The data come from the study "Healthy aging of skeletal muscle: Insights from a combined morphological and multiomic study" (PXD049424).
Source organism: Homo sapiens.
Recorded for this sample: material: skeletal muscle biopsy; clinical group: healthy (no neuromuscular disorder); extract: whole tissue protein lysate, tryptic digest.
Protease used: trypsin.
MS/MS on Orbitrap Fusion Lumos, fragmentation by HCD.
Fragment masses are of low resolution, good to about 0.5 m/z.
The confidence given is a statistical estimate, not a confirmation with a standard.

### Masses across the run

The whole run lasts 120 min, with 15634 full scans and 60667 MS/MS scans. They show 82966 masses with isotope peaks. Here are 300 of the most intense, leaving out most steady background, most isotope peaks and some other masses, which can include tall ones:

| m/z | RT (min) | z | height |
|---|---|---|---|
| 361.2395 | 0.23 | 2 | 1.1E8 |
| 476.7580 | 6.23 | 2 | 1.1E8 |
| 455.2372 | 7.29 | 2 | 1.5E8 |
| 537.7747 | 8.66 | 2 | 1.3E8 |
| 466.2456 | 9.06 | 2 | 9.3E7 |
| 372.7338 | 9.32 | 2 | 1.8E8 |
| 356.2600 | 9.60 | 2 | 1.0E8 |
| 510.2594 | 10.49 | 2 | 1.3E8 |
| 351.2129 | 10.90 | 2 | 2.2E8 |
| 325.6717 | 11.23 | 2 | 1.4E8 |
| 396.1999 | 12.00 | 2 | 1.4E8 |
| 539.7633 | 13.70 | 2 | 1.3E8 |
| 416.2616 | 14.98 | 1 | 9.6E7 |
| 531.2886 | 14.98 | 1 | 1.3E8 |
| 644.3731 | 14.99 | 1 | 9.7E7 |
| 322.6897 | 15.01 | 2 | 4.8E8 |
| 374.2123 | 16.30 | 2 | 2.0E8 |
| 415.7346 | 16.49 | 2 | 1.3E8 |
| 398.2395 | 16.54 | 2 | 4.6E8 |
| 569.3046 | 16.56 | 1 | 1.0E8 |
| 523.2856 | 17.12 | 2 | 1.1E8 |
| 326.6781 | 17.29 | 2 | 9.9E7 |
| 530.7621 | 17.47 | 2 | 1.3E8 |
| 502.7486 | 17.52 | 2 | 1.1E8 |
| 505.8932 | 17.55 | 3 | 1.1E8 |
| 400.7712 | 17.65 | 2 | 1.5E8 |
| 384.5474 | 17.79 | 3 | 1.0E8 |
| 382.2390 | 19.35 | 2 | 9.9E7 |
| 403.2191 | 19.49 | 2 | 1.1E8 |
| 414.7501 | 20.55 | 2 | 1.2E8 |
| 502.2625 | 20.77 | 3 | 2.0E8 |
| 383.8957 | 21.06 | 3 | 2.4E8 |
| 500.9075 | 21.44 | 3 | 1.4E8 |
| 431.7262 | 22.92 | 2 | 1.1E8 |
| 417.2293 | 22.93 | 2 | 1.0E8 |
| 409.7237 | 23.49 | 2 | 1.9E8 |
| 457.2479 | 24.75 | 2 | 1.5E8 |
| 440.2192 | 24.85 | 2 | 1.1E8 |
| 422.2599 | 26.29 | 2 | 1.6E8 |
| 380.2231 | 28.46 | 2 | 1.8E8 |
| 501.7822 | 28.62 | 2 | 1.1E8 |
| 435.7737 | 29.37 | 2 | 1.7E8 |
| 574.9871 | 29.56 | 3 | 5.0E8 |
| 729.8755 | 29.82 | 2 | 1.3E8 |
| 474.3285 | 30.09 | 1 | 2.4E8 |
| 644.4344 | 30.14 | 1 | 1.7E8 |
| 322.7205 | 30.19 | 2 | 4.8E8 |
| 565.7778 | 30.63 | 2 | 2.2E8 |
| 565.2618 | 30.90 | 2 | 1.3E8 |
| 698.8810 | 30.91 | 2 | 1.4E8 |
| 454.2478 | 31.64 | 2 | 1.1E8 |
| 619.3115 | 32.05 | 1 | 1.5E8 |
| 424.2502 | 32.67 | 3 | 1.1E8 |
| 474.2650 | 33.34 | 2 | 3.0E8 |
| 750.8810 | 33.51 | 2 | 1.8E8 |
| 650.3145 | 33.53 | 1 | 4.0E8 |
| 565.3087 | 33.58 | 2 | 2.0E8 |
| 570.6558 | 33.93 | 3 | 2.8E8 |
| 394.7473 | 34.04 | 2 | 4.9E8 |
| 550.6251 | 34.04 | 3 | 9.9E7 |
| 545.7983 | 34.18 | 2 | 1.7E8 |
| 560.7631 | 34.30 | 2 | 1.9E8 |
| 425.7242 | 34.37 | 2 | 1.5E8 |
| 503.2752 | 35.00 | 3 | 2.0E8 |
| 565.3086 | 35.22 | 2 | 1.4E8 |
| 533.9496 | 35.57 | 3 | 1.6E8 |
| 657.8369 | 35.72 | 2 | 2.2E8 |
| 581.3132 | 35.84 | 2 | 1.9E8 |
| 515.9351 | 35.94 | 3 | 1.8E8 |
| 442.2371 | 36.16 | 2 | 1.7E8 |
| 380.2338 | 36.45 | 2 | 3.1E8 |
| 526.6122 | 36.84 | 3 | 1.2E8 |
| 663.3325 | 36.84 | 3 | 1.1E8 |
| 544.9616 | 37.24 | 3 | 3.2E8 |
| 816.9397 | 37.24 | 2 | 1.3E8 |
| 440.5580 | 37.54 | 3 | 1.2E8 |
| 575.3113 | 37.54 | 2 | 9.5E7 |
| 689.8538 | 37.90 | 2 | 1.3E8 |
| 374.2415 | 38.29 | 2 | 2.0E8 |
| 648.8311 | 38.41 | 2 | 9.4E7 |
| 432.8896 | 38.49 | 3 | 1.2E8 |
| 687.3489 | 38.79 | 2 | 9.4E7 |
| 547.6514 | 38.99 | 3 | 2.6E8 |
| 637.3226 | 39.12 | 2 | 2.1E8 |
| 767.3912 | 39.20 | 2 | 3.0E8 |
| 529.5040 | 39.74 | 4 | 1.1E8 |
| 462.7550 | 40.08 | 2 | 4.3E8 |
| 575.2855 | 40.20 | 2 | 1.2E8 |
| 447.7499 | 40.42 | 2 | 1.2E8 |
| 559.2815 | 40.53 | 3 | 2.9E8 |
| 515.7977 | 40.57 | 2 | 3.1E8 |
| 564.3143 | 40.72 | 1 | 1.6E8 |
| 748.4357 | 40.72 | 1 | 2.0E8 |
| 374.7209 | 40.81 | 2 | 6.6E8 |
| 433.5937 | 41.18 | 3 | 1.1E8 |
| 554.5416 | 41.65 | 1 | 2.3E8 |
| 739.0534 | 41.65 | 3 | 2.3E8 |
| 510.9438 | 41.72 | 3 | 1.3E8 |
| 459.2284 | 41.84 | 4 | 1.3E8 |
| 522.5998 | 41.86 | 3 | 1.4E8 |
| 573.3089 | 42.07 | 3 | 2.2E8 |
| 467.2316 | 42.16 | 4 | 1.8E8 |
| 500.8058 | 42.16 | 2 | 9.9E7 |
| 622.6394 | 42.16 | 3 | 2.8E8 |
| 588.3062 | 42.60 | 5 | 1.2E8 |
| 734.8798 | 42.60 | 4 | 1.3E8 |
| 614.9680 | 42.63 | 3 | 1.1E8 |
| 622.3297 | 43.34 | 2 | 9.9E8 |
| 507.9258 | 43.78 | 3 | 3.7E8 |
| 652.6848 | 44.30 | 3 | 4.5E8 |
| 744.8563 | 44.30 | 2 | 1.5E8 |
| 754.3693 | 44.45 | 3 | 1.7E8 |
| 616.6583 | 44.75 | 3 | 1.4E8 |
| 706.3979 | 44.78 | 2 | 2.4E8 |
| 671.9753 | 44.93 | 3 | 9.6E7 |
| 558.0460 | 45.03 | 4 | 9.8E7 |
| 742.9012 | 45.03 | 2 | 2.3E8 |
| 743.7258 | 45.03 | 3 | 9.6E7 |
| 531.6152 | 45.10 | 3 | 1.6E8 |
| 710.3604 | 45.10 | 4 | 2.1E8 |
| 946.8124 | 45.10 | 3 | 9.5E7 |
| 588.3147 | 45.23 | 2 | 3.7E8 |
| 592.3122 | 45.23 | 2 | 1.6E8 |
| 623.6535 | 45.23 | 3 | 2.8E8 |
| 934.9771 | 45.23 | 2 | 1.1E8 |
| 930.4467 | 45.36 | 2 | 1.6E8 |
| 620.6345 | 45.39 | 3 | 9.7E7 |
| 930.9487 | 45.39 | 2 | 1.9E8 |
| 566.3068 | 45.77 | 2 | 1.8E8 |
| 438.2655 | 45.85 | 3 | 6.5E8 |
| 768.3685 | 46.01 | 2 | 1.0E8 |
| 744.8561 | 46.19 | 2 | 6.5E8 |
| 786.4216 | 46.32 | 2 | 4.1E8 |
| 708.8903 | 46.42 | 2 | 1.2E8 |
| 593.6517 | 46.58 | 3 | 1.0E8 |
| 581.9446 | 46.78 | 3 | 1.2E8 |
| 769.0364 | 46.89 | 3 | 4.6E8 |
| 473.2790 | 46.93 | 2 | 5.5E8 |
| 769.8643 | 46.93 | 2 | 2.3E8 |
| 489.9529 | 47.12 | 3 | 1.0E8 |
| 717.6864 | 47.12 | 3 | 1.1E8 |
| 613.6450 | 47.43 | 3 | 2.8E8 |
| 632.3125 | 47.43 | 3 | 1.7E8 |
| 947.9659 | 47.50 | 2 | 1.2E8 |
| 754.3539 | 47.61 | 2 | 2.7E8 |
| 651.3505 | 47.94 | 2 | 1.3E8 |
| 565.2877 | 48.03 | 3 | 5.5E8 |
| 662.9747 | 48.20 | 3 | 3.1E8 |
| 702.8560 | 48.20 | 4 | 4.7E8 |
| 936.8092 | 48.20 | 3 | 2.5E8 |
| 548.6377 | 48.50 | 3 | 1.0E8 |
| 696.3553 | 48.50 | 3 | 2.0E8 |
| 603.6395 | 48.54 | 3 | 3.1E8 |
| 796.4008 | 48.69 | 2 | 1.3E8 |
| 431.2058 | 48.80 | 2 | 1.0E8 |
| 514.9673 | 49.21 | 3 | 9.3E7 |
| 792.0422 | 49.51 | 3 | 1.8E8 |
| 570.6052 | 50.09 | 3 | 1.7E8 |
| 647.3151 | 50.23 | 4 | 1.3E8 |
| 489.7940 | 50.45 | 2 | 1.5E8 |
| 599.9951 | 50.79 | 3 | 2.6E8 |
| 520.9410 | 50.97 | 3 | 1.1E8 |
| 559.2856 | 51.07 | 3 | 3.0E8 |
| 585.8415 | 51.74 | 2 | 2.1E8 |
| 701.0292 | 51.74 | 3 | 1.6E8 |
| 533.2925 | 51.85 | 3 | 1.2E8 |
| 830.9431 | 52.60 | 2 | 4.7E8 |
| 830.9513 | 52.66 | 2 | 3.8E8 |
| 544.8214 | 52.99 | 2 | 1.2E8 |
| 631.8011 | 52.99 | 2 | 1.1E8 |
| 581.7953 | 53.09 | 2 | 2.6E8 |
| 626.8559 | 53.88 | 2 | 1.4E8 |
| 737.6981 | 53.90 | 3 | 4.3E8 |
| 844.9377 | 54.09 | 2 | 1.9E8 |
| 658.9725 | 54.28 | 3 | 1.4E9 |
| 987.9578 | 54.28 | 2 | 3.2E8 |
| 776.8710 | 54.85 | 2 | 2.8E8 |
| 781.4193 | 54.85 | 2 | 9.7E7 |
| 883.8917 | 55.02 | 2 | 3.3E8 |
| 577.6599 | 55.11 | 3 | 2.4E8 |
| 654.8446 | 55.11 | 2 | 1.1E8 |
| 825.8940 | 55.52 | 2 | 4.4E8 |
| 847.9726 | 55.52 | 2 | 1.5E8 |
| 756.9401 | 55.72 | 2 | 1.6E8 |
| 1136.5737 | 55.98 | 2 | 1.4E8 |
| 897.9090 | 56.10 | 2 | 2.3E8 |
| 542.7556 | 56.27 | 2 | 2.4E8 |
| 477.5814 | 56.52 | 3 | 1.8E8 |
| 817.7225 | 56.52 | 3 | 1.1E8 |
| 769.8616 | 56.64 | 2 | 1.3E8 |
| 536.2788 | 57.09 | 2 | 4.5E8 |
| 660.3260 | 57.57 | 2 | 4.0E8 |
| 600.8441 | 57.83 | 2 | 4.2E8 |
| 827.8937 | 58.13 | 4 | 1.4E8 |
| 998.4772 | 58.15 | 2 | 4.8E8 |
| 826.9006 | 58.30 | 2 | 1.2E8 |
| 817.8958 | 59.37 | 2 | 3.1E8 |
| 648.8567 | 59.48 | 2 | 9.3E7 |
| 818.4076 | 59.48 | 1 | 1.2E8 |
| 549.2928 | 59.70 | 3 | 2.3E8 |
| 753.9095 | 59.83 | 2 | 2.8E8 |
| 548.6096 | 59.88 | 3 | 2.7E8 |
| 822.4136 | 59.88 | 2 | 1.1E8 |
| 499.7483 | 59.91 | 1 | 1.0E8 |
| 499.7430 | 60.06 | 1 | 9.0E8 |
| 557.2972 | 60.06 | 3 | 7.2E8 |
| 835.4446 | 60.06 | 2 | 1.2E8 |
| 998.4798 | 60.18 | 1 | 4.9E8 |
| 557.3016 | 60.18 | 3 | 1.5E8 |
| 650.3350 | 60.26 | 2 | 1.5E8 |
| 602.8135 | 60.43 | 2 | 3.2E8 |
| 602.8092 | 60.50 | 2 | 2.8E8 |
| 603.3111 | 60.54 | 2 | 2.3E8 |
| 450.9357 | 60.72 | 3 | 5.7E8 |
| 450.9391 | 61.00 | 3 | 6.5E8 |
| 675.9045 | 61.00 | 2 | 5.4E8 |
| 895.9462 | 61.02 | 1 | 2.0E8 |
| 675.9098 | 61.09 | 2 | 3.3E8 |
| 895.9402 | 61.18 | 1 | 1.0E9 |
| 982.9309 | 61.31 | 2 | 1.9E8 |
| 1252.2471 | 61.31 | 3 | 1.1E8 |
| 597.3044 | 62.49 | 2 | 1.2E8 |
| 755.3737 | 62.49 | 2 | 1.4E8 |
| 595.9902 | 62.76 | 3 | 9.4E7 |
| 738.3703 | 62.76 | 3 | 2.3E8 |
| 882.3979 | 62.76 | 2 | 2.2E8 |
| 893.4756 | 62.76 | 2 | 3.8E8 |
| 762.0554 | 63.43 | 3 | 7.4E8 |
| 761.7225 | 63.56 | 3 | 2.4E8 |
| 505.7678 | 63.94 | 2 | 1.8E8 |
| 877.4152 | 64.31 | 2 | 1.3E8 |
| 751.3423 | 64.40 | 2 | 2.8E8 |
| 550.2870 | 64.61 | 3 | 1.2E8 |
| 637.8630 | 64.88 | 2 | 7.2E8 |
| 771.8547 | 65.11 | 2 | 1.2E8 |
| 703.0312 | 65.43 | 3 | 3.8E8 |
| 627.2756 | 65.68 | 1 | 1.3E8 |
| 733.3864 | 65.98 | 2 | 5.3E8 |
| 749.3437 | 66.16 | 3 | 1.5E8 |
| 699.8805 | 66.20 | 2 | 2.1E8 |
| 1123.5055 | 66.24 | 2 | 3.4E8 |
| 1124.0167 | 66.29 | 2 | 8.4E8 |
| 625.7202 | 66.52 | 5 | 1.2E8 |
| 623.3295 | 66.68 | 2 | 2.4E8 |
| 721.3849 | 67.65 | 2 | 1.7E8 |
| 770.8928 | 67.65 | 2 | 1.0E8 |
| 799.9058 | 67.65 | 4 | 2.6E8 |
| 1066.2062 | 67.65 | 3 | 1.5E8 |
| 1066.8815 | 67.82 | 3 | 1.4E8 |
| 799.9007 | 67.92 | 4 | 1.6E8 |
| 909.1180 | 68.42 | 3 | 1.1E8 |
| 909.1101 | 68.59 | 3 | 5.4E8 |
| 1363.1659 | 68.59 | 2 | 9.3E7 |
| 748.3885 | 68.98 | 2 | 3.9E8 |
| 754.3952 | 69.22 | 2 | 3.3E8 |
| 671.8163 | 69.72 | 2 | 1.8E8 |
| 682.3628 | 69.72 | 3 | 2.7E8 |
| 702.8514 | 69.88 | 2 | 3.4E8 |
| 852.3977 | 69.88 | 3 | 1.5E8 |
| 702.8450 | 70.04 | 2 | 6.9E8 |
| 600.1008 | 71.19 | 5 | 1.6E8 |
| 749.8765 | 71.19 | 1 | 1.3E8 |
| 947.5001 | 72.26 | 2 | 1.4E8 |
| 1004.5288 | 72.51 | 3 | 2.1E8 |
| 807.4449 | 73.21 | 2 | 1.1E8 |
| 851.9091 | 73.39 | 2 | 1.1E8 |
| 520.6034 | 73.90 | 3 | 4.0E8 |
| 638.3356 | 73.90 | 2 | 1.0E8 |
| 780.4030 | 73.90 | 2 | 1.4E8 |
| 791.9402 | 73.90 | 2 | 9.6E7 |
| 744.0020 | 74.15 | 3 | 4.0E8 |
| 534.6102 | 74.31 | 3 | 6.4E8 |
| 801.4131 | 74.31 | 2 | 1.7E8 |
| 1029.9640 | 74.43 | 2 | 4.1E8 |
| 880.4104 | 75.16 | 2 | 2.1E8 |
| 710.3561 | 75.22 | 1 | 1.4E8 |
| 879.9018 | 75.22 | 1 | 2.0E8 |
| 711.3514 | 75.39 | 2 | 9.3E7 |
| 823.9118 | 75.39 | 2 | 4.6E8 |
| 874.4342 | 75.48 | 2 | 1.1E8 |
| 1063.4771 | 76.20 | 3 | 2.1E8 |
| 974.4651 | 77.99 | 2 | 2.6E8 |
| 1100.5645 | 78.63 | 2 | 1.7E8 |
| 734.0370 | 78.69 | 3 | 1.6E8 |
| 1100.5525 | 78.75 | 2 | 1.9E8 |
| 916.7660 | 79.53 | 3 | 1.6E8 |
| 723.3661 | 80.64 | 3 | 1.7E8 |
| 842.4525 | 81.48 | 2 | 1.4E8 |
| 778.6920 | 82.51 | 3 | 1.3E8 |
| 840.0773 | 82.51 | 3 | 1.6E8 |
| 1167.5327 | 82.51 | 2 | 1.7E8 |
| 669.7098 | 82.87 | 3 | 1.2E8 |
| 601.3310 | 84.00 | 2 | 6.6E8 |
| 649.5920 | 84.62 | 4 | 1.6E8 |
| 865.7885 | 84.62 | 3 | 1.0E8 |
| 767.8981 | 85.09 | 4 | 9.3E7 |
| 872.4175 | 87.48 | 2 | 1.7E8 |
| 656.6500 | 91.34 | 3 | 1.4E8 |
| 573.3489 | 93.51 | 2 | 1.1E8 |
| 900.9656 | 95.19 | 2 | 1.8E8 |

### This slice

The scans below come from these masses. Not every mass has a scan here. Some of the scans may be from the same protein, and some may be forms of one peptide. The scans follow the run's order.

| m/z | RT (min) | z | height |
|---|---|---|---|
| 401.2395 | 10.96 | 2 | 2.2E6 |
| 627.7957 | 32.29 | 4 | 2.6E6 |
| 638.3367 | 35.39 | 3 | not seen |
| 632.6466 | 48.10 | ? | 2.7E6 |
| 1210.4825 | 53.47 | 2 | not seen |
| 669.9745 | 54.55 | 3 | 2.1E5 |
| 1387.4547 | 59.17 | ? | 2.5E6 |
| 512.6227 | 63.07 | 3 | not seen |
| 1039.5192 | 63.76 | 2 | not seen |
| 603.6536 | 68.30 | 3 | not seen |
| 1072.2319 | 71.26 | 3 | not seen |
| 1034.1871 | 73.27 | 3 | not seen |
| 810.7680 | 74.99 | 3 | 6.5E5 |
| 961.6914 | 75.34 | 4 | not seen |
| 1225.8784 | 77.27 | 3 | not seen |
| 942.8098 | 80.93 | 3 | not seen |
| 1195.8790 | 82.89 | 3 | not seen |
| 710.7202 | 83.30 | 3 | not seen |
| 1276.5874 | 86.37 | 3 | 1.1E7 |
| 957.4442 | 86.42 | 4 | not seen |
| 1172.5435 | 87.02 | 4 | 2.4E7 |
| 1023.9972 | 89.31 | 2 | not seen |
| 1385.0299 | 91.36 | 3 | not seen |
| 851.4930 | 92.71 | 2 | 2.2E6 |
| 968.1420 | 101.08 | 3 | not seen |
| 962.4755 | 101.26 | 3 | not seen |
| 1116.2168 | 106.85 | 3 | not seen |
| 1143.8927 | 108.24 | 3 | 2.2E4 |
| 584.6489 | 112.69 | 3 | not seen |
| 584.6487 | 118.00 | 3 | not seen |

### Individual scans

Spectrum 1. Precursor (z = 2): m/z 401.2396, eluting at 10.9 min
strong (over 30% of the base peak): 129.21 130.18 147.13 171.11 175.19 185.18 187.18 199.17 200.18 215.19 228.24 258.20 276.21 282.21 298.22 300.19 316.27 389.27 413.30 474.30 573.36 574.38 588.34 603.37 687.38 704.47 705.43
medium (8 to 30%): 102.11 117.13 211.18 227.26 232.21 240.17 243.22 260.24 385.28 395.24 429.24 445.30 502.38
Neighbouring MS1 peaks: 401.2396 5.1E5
Match: PTTIIEK
Confidence: 0.90
Annotated peaks: 171.11 (a2) | 147.13 (y1) | 704.47 (y6) | 389.27 (y3) | 276.21 (y2) | 603.37 (y5) | 199.17 (b2) | 282.21 (b3-H2O) | 413.30 (b4) | 300.19 (b3) | 705.43 (y6 13C) | 502.38 (y4) | 395.24 (b4-H2O) | 385.28 (a4)

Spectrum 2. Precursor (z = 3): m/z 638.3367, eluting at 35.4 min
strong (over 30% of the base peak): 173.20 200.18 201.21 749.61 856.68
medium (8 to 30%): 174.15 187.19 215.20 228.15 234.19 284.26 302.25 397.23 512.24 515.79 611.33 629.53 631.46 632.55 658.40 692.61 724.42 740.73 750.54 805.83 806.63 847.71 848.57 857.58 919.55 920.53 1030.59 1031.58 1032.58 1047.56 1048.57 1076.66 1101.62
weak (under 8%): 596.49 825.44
Match: none found

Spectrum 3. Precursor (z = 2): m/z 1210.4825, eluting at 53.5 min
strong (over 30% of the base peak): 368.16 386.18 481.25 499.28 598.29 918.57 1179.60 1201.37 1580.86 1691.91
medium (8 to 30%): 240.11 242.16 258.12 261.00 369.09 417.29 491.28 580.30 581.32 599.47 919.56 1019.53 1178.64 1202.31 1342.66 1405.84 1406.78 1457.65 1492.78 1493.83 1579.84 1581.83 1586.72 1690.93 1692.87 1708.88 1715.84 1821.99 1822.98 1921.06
Match: MEEEGEEEDYC(cam)TPGAFELER
Confidence: 0.90
Source protein: Dual specificity phosphatase 29 (DUSP29, Q68J44)
Annotated peaks: 918.57 (y8) | 1179.60 (y10) | 1201.37 (prec-H2O²⁺) | 1586.72 (y13) | 1019.53 (y9) | 1457.65 (y12) | 919.56 (y8 13C) | 1715.84 (y14) | 417.29 (y3) | 491.28 (a4) | 1342.66 (y11) | 261.00 (b2)

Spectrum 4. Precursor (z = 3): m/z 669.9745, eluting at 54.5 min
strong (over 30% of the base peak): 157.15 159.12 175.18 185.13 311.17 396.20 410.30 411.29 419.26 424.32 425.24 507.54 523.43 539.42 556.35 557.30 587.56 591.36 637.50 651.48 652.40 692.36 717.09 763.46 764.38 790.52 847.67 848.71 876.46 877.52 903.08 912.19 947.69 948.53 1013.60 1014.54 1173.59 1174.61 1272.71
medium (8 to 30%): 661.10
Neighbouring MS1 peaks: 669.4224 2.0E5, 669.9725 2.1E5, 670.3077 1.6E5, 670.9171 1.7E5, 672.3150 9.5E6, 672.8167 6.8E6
Match: LAEN(deam)FC(cam)VC(cam)HLATGDMLR
Confidence: 0.90
Source protein: Adenylate kinase 2, mitochondrial (AK2, P54819)
Annotated peaks: 763.46 (y7) | 157.15 (a2 or y1-H2O) | 185.13 (b2) | 1173.59 (y10) | 876.46 (y8) | 717.09 (y12²⁺) | 790.52 (y13²⁺) | 1013.60 (y9) | 419.26 (y3) | 1174.61 (y10 13C) | 1014.54 (y9 13C) | 877.52 (y8 13C) | 692.36 (y6) | 175.18 (y1) | 587.56 (y10²⁺) | 591.36 (y5) | 764.38 (y7 13C) | 507.54 (y9²⁺) | 1272.71 (y11)

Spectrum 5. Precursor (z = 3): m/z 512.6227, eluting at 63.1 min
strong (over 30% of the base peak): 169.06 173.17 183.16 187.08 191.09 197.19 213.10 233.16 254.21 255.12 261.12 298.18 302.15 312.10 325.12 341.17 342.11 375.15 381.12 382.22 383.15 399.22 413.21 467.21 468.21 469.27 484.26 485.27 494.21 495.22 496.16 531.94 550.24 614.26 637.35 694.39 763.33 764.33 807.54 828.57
Match: ADSLSPSQLLHVLR
Confidence: 0.60
Close rivals: other [0.40]
Source protein: Leucine-rich repeat-containing protein 14B (LRRC14B, A6NHZ5), if the peptide is right
Annotated peaks: 531.94 (y9²⁺) | 637.35 (y5) | 187.08 (b2)

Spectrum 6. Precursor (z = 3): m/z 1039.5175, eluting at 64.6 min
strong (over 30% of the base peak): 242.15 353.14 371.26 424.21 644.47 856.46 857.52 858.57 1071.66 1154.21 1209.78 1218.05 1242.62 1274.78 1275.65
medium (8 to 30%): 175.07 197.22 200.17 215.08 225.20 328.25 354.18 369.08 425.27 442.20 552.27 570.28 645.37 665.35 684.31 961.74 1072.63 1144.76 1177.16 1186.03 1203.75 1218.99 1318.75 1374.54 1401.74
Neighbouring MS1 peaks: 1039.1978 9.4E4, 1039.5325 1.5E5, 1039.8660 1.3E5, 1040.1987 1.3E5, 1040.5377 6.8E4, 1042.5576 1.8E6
Match: ELQAQLQ(deam)EQQVQVEM(ox)DMSKPDLTAALR
Confidence: 0.10
Close rivals: ELQAQLQEQQVQ(deam)VEM(ox)DMSKPDLTAALR [0.10]; ELQAQLQEQQ(deam)VQVEM(ox)DMSKPDLTAALR [0.10]; ELQAQLQEQ(deam)QVQVEM(ox)DMSKPDLTAALR [0.10]; other [0.60]
The fragments leave the site open.
Source protein: Desmin (DES, P17661), if the peptide is right
Annotated peaks for the leading candidate: 856.46 (y8) | 353.14 (b3-H2O) | 644.47 (y6) | 857.52 (y8 13C) | 1218.05 (y21²⁺) | 424.21 (b4-H2O) | 371.26 (b3) | 1071.66 (y10) | 442.20 (b4) | 570.28 (b5) | 1072.63 (y10 13C) | 175.07 (y1) | 645.37 (y6 13C) | 225.20 (b2-H2O) | 552.27 (b5-H2O) | 665.35 (b6-H2O) | 215.08 (a2)

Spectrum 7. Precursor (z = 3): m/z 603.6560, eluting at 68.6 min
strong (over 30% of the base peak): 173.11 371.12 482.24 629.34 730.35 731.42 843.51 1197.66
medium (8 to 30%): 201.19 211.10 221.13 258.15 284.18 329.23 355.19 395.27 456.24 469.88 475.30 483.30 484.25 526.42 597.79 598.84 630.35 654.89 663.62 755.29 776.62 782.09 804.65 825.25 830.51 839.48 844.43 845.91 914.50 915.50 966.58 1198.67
Match: C(cam)PLLKPWALTFSYGR
Confidence: 0.99
Source protein: Fructose-bisphosphate aldolase A (ALDOA, P04075)
Annotated peaks: 730.35 (y6) | 629.34 (y5) | 482.24 (y4) | 731.42 (y6 13C) | 843.51 (y7) | 1197.66 (y10) | 371.12 (b3) | 483.30 (y4 13C) | 914.50 (y8) | 630.35 (y5 13C) | 1198.67 (y10 13C) | 597.79 (prec-H2O³⁺) | 663.62 (y11²⁺) | 355.19 (b6²⁺) | 966.58 (b8) | 395.27 (y3) | 825.25 (y14²⁺) | 844.43 (y7 13C) | 258.15 (b2) | 776.62 (y13²⁺) | 915.50 (y8 13C) | 456.24 (a4)

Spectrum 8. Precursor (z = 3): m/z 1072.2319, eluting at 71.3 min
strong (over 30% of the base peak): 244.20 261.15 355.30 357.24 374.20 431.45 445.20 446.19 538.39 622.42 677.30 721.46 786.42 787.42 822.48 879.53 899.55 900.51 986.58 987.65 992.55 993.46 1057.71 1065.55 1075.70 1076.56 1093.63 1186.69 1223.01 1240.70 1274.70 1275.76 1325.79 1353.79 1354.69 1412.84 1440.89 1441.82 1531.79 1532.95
Match: RTVPPAVTGITFLSGGQSEEEASINLNAINK selected as M+1
Confidence: 0.90
Source protein: Fructose-bisphosphate aldolase A (ALDOA, P04075)
Annotated peaks: 357.24 (b3) | 721.46 (b7) | 786.42 (y7) | 1240.70 (b12) | 1440.89 (b14) | 261.15 (y2) | 1353.79 (b13) | 992.55 (b10) | 1354.69 (b13 13C) | 986.58 (y9) | 899.55 (y8) | 1057.71 (y10) | 787.42 (y7 13C) | 1441.82 (b14 13C) | 822.48 (b8) | 879.53 (b9) | 1093.63 (b11) | 622.42 (b6) | 445.20 (y4) | 374.20 (y3) | 900.51 (y8 13C) | 1531.79 (y14) | 993.46 (b10 13C) | 1186.69 (y11) | 1532.95 (y14 13C)

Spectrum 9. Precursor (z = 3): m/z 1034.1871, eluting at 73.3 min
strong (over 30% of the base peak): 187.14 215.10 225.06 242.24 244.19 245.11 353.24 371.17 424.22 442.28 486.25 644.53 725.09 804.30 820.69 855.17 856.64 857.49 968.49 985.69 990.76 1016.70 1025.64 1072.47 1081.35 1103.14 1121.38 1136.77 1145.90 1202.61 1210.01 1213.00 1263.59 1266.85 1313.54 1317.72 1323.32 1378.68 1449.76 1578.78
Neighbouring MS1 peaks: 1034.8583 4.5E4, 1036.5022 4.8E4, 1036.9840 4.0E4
Match: ELQAQLQEQQVQVEMDMSKPDLTAALR selected as M+1
Confidence: 0.55
Close rivals: ELQAQLQEQ(deam)QVQVEMDMSKPDLTAALR [0.10]; ELQAQLQEQQVQ(deam)VEMDMSKPDLTAALR [0.05]; ELQAQLQEQQ(deam)VQVEMDMSKPDLTAALR [0.05]; other [0.25]
Source protein: Desmin (DES, P17661), if the peptide is right
Annotated peaks for the leading candidate: 1202.61 (y11) | 1016.70 (y18²⁺) | 856.64 (y8) | 353.24 (b3-H2O) | 424.22 (b4-H2O) | 725.09 (y13²⁺) | 644.53 (y6) | 215.10 (a2) | 371.17 (b3) | 1317.72 (y12) | 857.49 (y8 13C) | 442.28 (b4)

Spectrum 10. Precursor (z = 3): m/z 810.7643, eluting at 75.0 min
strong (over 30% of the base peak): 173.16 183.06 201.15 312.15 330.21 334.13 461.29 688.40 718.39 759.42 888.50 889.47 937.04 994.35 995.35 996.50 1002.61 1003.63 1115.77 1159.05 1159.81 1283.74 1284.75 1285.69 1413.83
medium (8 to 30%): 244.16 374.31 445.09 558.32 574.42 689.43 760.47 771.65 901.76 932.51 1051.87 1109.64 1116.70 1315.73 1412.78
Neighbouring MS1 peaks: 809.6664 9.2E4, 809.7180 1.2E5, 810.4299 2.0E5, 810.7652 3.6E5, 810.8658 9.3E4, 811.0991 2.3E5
Match: ISELDAFLKEPALN(deam)EANLSNLK
Confidence: 0.70
Close rivals: ISELDAFLKEPALNEAN(deam)LSNLK [0.20]
The fragments leave the site open.
Source protein: Proteasome activator complex subunit 1 (PSME1, Q06323)
Annotated peaks for the leading candidate: 1284.75 (y12) | 1115.77 (y20²⁺) | 1003.63 (y9) | 312.15 (b3-H2O) | 759.42 (y7) | 330.21 (b3) | 1159.05 (y21²⁺) | 688.40 (y6) | 1285.69 (y12 13C) | 201.15 (b2) | 888.50 (y8) | 461.29 (y4) | 994.35 (y18²⁺) | 173.16 (a2) | 937.04 (y17²⁺) | 1413.83 (y13) | 901.76 (y16²⁺) | 760.47 (y7 13C) | 574.42 (y5) | 771.65 (y14²⁺) | 689.43 (y6 13C) | 374.31 (y3) | 558.32 (b5) | 445.09 (y8²⁺ or b8²⁺)

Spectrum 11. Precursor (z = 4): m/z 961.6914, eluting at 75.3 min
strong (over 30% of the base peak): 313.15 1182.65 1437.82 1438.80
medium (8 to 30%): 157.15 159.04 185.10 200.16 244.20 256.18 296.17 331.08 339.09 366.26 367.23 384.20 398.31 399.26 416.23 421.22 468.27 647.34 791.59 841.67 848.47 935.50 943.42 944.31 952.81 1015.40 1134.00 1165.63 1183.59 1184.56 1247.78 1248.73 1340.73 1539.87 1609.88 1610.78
Match: none found

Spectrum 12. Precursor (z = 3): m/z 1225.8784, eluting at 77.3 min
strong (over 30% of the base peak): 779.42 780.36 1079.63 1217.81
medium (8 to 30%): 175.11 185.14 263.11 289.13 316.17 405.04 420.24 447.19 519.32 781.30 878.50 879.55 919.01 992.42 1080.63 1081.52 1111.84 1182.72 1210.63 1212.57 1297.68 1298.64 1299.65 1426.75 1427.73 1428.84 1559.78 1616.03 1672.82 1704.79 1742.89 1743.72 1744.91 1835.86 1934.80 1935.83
Match: AIMMASQSLMCGHQDVMVAGGMESMSNVPYVMNR
Confidence: 0.90
Source protein: Acetyl-CoA acetyltransferase, mitochondrial (ACAT1, P24752)
Annotated peaks: 779.42 (y6) | 780.36 (y6 13C) | 1079.63 (y9) | 1217.81 (y22-H2O²⁺) | 1080.63 (y9 13C) | 1297.68 (y11) | 316.17 (b3) | 1426.75 (y12) | 420.24 (y3) | 1427.73 (y12 13C) | 878.50 (y7) | 175.11 (y1) | 185.14 (b2) | 1210.63 (y10) | 992.42 (y8) | 289.13 (y2) | 519.32 (y4) | 447.19 (b4) | 1742.89 (y16)

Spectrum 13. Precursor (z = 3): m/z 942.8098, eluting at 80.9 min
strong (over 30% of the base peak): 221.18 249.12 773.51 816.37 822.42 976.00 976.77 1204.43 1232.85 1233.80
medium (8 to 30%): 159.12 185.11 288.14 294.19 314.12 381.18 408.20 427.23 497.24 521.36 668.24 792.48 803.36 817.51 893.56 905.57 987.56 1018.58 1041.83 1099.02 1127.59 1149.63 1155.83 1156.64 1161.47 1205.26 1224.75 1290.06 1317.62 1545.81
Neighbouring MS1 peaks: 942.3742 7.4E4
Match: TFIGPGGN(deam)MPGYLRPETAQGIFLNFK
Confidence: 0.75
Close rivals: TFIGPGGNMPGYLRPETAQ(deam)GIFLNFK [0.10]; other [0.15]
The fragments leave the site open.
Source protein: Glycine--tRNA ligase (GARS1, P41250)
Annotated peaks for the leading candidate: 1232.85 (y23²⁺) | 221.18 (a2) | 1204.43 (y22²⁺) | 249.12 (b2) | 976.00 (y17²⁺) | 822.42 (y23³⁺) | 1155.83 (y21²⁺) | 803.36 (y22³⁺) | 1041.83 (y18²⁺) | 408.20 (y3) | 1127.59 (y20²⁺) | 1099.02 (y19²⁺) | 521.36 (y4) | 294.19 (y2) | 668.24 (y5) | 1290.06 (y24²⁺)

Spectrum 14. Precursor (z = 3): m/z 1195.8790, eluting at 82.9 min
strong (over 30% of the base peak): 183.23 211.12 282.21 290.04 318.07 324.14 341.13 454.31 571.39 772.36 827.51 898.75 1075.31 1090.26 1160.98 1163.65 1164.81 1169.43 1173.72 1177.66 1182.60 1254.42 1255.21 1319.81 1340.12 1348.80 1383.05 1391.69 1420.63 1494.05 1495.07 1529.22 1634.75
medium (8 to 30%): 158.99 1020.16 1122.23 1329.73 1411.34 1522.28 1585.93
Match: MWPLAFGSGMGLGMAYSN(deam)C(cam)QHDFQAPYLLHGK
Confidence: 0.40
Close rivals: MWPLAFGSGMGLGMAYSNC(cam)Q(deam)HDFQAPYLLHGK [0.40]; MWPLAFGSGMGLGMAYSNC(cam)QHDFQ(deam)APYLLHGK [0.05]
The fragments leave the site open.
Source protein: MICOS complex subunit MIC10 (MICOS10, Q5TGZ0)
Annotated peaks for the leading candidate: 1090.26 (y30³⁺) | 1420.63 (y26²⁺) | 318.07 (b2) | 1254.42 (y22²⁺) | 1494.05 (y27²⁺) | 1634.75 (y30²⁺) | 1169.43 (y20²⁺) | 1348.80 (y24²⁺) | 827.51 (y7) | 1173.72 (y10) | 290.04 (a2) | 898.75 (y8) | 1075.31 (y18²⁺) | 341.13 (y3) | 454.31 (y4) | 1020.16 (y28³⁺) | 1585.93 (y29²⁺) | 158.99 (imm(W)) | 1122.23 (b30-H2O³⁺)

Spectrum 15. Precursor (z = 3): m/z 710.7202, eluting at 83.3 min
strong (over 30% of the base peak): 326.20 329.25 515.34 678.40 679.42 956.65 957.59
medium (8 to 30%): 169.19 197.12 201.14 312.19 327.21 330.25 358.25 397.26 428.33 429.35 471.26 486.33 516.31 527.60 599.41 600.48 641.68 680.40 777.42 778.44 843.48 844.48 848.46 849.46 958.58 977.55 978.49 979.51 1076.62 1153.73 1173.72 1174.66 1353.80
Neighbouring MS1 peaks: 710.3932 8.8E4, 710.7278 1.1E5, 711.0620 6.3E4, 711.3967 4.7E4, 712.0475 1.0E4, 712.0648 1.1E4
Match: no reliable match

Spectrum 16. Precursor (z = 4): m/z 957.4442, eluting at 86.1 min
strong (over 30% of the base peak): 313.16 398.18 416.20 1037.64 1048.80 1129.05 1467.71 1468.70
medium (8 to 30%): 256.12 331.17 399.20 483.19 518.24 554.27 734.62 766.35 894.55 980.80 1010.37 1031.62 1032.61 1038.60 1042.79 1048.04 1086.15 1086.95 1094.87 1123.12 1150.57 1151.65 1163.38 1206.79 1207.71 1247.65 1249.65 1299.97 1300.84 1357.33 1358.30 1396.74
Match: EGSGIGAIDSNLDWSHNFTNMLGYTDHQFTELTR
Confidence: 0.90
Source protein: Citrate synthase, mitochondrial (CS, O75390)
Annotated peaks: 1037.64 (y17²⁺) | 313.16 (b4-H2O) | 1468.70 (y12 13C) | 1467.71 (y12) | 416.20 (a5) | 1031.62 (y8) | 1206.79 (y20²⁺) | 1094.87 (y18²⁺) | 1299.97 (y21²⁺) | 1163.38 (y19²⁺) | 894.55 (y7) | 483.19 (b6-H2O) | 766.35 (y6) | 331.17 (b4) | 1357.33 (y22²⁺) | 734.62 (y12²⁺) | 554.27 (b7-H2O) | 256.12 (b3-H2O) | 1247.65 (y10) | 518.24 (y4) | 1032.61 (y8 13C) | 980.80 (y24³⁺)

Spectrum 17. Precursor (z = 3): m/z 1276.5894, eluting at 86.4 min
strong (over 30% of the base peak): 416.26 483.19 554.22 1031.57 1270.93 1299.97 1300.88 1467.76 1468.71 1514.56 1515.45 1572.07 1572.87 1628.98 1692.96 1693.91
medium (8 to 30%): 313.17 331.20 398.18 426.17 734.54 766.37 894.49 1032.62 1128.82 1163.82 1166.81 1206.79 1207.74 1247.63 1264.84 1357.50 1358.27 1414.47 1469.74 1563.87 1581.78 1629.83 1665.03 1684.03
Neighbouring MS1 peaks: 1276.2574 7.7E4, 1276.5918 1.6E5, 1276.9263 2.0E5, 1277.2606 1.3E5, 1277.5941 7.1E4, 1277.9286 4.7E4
Match: EGSGIGAIDSNLDWSHN(deam)FTNMLGYTDHQFTELTR
Confidence: 0.40
Close rivals: EGSGIGAIDSNLDWSHNFTN(deam)MLGYTDHQFTELTR [0.35]; other [0.25]
The fragments leave the site open.
Source protein: Citrate synthase, mitochondrial (CS, O75390), if the peptide is right
Annotated peaks for the leading candidate: 1692.96 (y29²⁺) | 1270.93 (prec-H2O³⁺) | 1628.98 (y27²⁺) | 1467.76 (y12) | 1031.57 (y8) | 1299.97 (y21²⁺) | 1468.71 (y12 13C) | 1572.07 (y26²⁺) | 1514.56 (y25²⁺) | 554.22 (b7-H2O) | 483.19 (b6-H2O) | 1032.62 (y8 13C) | 1247.63 (y10) | 313.17 (b4-H2O) | 1163.82 (y19²⁺) | 1357.50 (y22²⁺) | 1684.03 (y29-H2O²⁺) | 894.49 (y7) | 1414.47 (y23²⁺) | 766.37 (y6) | 734.54 (y12²⁺) | 426.17 (b5-H2O) | 1166.81 (y30³⁺) | 331.20 (b4)

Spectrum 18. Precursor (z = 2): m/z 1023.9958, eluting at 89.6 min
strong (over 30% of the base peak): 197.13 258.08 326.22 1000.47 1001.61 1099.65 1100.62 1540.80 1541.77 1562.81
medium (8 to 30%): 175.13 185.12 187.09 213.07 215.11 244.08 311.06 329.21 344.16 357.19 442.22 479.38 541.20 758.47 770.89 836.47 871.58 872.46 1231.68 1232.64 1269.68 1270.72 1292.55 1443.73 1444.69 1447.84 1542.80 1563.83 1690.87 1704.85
Match: unknown

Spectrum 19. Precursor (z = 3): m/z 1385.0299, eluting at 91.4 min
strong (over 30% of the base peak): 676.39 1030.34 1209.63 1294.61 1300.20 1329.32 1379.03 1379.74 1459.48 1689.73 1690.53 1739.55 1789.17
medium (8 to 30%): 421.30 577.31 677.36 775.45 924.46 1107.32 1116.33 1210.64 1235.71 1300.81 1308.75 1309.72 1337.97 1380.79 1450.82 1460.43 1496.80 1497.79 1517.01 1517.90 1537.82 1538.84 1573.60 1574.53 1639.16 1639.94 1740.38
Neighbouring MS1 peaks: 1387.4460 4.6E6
Match: AALPSHVVTMLDNFPTN(deam)LHPMSQLSAAVTALNSESNFAR
Confidence: 0.50
Close rivals: AALPSHVVTMLDNFPTNLHPMSQ(deam)LSAAVTALNSESNFAR [0.25]; other [0.25]
The fragments leave the site open.
Source protein: Citrate synthase, mitochondrial (CS, O75390), if the peptide is right
Annotated peaks for the leading candidate: 1739.55 (y32²⁺) | 1379.74 (y13) | 1329.32 (y25²⁺) | 676.39 (b7) | 1379.03 (prec-H2O³⁺) | 1459.48 (y27²⁺) | 1209.63 (y11) | 1789.17 (y33²⁺) | 1030.34 (b19²⁺) | 1689.73 (y31²⁺) | 1537.82 (y15) | 1308.75 (y12 or b24²⁺) | 1496.80 (b14) | 775.45 (b8) | 1497.79 (b14 13C) | 1116.33 (y21²⁺) | 1337.97 (y37³⁺) | 1210.64 (y11 13C) | 1380.79 (y13 13C) | 1450.82 (y14) | 924.46 (y8) | 1639.16 (y30²⁺) | 677.36 (b7 13C) | 1235.71 (b12) | 1538.84 (y15 13C) | 1107.32 (y21-H2O²⁺) | 577.31 (b6) | 1573.60 (y29²⁺)

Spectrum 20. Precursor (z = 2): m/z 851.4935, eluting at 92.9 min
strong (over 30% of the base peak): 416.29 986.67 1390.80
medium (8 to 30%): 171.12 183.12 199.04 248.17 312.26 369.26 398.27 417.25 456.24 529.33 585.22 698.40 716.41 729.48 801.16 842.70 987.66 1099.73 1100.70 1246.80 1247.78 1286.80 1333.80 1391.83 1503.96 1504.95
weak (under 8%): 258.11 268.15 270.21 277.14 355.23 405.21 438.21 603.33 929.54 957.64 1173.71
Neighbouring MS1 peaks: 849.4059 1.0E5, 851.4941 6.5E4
Match: TPIGSFLGSLSLLPATK
Confidence: 0.99
Source protein: Acetyl-CoA acetyltransferase, mitochondrial (ACAT1, P24752)
Annotated peaks: 416.29 (y4) | 986.67 (y10) | 1390.80 (y14) | 1099.73 (y11) | 1391.83 (y14 13C) | 987.66 (y10 13C) | 199.04 (b2) | 801.16 (y16²⁺) | 171.12 (a2) | 312.26 (b3) | 529.33 (y5) | 248.17 (y2) | 1246.80 (y12) | 1100.70 (y11 13C) | 417.25 (y4 13C) | 1333.80 (y13) | 729.48 (y7) | 369.26 (b4) | 456.24 (b5) | 1503.96 (y15) | 585.22 (b6-H2O) | 698.40 (b7-H2O) | 398.27 (y4-H2O) | 1247.78 (y12 13C) | 716.41 (b7) | 1286.80 (b13) | 1504.95 (y15 13C) | 929.54 (y9) | 438.21 (b5-H2O) | 1173.71 (b12) | 603.33 (b6)

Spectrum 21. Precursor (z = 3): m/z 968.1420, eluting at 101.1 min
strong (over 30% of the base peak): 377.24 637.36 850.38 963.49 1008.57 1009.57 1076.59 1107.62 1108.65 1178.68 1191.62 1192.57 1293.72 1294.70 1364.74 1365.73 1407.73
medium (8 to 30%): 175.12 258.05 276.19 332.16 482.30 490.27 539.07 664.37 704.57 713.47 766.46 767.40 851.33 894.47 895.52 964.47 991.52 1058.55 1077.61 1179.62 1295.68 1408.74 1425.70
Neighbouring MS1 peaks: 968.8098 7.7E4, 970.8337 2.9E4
Match: TPSSYGAGELLDFSLADAVNQEFLTTR
Confidence: 0.99
Source protein: Desmin (DES, P17661)
Annotated peaks: 1008.57 (y8) | 1293.72 (y11) | 1107.62 (y9) | 1191.62 (b12) | 1009.57 (y8 13C) | 1364.74 (y12) | 1294.70 (y11 13C) | 1192.57 (b12 13C) | 963.49 (b10) | 377.24 (y3) | 850.38 (b9) | 1076.59 (b11) | 1178.68 (y10) | 1407.73 (b14-H2O) | 1365.73 (y12 13C) | 637.36 (y5) | 1108.65 (y9 13C) | 490.27 (y4) | 894.47 (y7) | 964.47 (b10 13C) | 766.46 (y6) | 1408.74 (b14-H2O 13C) | 1179.62 (y10 13C) | 704.57 (b14-H2O²⁺) | 276.19 (y2) | 991.52 (y8-NH3) | 539.07 (b11²⁺) | 1077.61 (b11 13C) | 851.33 (b9 13C) | 1058.55 (b11-H2O) | 767.40 (y6 13C) | 713.47 (b14²⁺) | 664.37 (b7) | 895.52 (y7 13C) | 482.30 (b10²⁺) | 175.12 (y1) | 1425.70 (b14)

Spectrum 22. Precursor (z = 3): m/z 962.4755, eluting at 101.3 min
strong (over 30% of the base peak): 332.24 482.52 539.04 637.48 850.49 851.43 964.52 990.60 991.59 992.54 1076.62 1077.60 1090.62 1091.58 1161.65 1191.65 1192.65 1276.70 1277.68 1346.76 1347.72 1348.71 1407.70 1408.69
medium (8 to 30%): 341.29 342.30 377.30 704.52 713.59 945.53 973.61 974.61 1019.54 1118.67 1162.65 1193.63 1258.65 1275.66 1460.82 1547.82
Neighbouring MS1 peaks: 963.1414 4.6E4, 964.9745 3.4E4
Match: TPSSYGAGELLDFSLADAVN(-nh3)QEFLTTR
Confidence: 0.25
Close rivals: TPSSYGAGELLDFSLADAVNQ(-nh3)EFLTTR [0.15]; other [0.60]
The fragments leave the site open.
Source protein: Desmin (DES, P17661), if the peptide is right
Annotated peaks for the leading candidate: 1191.65 (b12) | 1347.72 (y12) | 1276.70 (y11) | 991.59 (y8) | 850.49 (b9) | 1192.65 (b12 13C) | 1090.62 (y9) | 1277.68 (y11 13C) | 1348.71 (y12 13C) | 1076.62 (b11) | 1408.69 (b14-H2O 13C) | 1407.70 (b14-H2O) | 992.54 (y8 13C) | 1161.65 (y10) | 851.43 (b9 13C) | 1091.58 (y9 13C) | 539.04 (b11²⁺) | 1077.60 (b11 13C) | 637.48 (y5) | 945.53 (b10-H2O) | 1162.65 (y10 13C) | 973.61 (y8-H2O) | 1460.82 (y13) | 704.52 (b14-H2O²⁺) | 377.30 (y3) | 1547.82 (y14) | 713.59 (b14²⁺) | 1258.65 (y11-H2O)

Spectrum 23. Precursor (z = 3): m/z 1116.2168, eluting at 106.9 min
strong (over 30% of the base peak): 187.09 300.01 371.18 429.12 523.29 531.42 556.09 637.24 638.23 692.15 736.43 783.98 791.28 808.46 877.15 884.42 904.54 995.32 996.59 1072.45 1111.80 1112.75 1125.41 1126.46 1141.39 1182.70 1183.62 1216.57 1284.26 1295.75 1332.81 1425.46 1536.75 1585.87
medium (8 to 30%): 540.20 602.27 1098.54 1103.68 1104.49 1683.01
Match: KSEMESVLAQLDNYGQQELADLFVNYNVK selected as M+1
Confidence: 0.85
Close rivals: other [0.15]
Source protein: Glycine--tRNA ligase (GARS1, P41250)
Annotated peaks: 637.24 (y5) | 791.28 (b7) | 1111.80 (y9) | 996.59 (y8) | 523.29 (y4) | 904.54 (b8) | 692.15 (b6) | 1182.70 (y10) | 1216.57 (b11) | 1112.75 (y9 13C) | 638.23 (y5 13C) | 1295.75 (y11) | 736.43 (y6) | 1103.68 (b10)

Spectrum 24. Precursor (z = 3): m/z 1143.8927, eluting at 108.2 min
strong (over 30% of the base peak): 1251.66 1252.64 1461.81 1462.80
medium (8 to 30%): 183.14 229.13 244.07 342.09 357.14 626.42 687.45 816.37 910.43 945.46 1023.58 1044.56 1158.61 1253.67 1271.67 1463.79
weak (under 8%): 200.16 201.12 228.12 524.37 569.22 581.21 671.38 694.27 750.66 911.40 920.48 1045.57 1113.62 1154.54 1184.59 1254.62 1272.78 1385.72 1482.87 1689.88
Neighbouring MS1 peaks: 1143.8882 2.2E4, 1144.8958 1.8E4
Match: SNDKELEEVNLNNIQDIPIPMLSELCEAMK
Confidence: 0.99
Source protein: Tropomodulin-4 (TMOD4, Q9NZQ9)
Annotated peaks: 1461.81 (y13) | 1462.80 (y13 13C) | 1251.66 (y11) | 1252.64 (y11 13C) | 1044.56 (b9) | 626.42 (y11²⁺) | 687.45 (b6) | 1023.58 (y9) | 910.43 (y8) | 945.46 (b8) | 1158.61 (b10) | 1271.67 (b11) | 816.37 (b7) | 911.40 (y8 13C) | 1154.54 (y10) | 1184.59 (y21-H2O²⁺) | 694.27 (y6) | 1272.78 (b11 13C) | 1045.57 (b9 13C) | 1385.72 (b12) | 750.66 (b13²⁺) | 1482.87 (b13-NH3) | 581.21 (y5) | 1689.88 (y15)

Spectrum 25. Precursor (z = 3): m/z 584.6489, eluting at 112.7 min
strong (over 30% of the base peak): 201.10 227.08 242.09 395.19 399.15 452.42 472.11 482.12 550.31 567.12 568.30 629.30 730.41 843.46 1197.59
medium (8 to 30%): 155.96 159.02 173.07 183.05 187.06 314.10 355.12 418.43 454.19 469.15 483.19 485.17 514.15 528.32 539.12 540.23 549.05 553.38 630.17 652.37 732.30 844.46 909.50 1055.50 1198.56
Compared with scan 7, this peptide measures about 57.02 Da lighter. Shared peaks include scan 7's y3, y4, y5, y6, y7 and y10. Moved by the same mass: scan 7's b2 to 201.10, b3 to 314.10, b8 to 909.50.
Match: CPLLKPWALTFSYGR
Confidence: 0.99
Source protein: Fructose-bisphosphate aldolase A (ALDOA, P04075)
Annotated peaks: 730.41 (y6) | 629.30 (y5) | 482.12 (y4) | 242.09 (y4²⁺) | 1197.59 (y10) | 843.46 (y7) | 201.10 (b2) | 395.19 (y3) | 1198.56 (y10 13C) | 630.17 (y5 13C) | 183.05 (b2-H2O) | 159.02 (imm(W)) | 652.37 (b6) | 909.50 (b8) | 314.10 (b3) | 173.07 (a2) | 553.38 (b10-H2O²⁺)

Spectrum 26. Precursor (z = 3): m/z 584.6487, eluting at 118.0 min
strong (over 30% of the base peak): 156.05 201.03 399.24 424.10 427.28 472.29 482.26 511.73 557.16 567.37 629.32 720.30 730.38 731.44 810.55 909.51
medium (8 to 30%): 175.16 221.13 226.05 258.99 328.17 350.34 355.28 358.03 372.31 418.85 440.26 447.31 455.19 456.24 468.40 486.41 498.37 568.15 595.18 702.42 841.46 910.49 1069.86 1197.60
The same precursor as scan 25, but 5 min later. Shared peaks include that scan's b2, b8, y4, y5, y6 and y10.
Match: CPLLKPWALTFSYGR
Confidence: 0.99
Source protein: Fructose-bisphosphate aldolase A (ALDOA, P04075)
Annotated peaks: 730.38 (y6) | 482.26 (y4) | 629.32 (y5) | 201.03 (b2) | 909.51 (b8) | 720.30 (y12²⁺) | 511.73 (b9²⁺) | 427.28 (b4) | 399.24 (a4) | 731.44 (y6 13C) | 455.19 (b8²⁺) | 910.49 (b8 13C) | 1197.60 (y10) | 175.16 (y1)

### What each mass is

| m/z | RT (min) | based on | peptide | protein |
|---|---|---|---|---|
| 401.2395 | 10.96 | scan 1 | PTTIIEK | - |
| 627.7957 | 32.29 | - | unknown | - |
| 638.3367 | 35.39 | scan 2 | unknown | - |
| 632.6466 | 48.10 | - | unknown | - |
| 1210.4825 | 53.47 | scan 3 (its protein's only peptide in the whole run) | MEEEGEEEDYC(cam)TPGAFELER | DUSP29 (rests on one peptide) |
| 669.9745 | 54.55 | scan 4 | LAEN(deam)FC(cam)VC(cam)HLATGDMLR | AK2 |
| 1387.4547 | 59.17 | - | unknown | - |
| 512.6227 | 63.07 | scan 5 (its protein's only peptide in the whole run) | ADSLSPSQLLHVLR (uncertain) | LRRC14B, if the peptide is right (rests on one peptide) |
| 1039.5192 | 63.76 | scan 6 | ELQAQLQ(deam)EQQVQVEM(ox)DMSKPDLTAALR (only a guess) | DES, if the peptide is right |
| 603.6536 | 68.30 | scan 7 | C(cam)PLLKPWALTFSYGR | ALDOA |
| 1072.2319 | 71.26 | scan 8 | RTVPPAVTGITFLSGGQSEEEASINLNAINK selected as M+1 | ALDOA |
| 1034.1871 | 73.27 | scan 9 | ELQAQLQEQQVQVEMDMSKPDLTAALR selected as M+1 (uncertain) | DES, if the peptide is right |
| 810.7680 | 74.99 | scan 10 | ISELDAFLKEPALN(deam)EANLSNLK (site uncertain) | PSME1 |
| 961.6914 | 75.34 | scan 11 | unknown | - |
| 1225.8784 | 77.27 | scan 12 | AIMMASQSLMCGHQDVMVAGGMESMSNVPYVMNR | ACAT1 |
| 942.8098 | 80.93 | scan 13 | TFIGPGGN(deam)MPGYLRPETAQGIFLNFK (site uncertain) | GARS1 |
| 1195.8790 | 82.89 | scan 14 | MWPLAFGSGMGLGMAYSN(deam)C(cam)QHDFQAPYLLHGK (site uncertain) | MICOS10 |
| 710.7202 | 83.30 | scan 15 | unknown | - |
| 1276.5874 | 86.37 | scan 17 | EGSGIGAIDSNLDWSHN(deam)FTNMLGYTDHQFTELTR (only a guess) | CS, if the peptide is right |
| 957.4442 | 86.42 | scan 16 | EGSGIGAIDSNLDWSHNFTNMLGYTDHQFTELTR | CS |
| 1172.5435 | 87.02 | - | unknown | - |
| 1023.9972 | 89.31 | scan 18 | unknown | - |
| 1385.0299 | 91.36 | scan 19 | AALPSHVVTMLDNFPTN(deam)LHPMSQLSAAVTALNSESNFAR (only a guess) | CS, if the peptide is right |
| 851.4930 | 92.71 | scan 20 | TPIGSFLGSLSLLPATK | ACAT1 |
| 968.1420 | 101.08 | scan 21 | TPSSYGAGELLDFSLADAVNQEFLTTR | DES |
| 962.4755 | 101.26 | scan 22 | TPSSYGAGELLDFSLADAVN(-nh3)QEFLTTR (only a guess) | DES, if the peptide is right |
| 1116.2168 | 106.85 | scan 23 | KSEMESVLAQLDNYGQQELADLFVNYNVK selected as M+1 | GARS1 |
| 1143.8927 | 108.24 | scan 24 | SNDKELEEVNLNNIQDIPIPMLSELCEAMK | TMOD4 |
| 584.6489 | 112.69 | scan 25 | CPLLKPWALTFSYGR | ALDOA |
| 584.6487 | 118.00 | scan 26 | CPLLKPWALTFSYGR | ALDOA |

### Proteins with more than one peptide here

- Scans 7, 8, 25 and 26: 2 peptides of Fructose-bisphosphate aldolase A (ALDOA, P04075). These scans cover residues 259-304 of its 364 residues.
- Scans 12 and 20: 2 peptides of Acetyl-CoA acetyltransferase, mitochondrial (ACAT1, P24752). These scans cover residues 50-66 and 132-165 of its 427 residues.
- Scans 13 and 23: 2 peptides of Glycine--tRNA ligase (GARS1, P41250). These scans cover residues 236-264 and 284-309 of its 739 residues.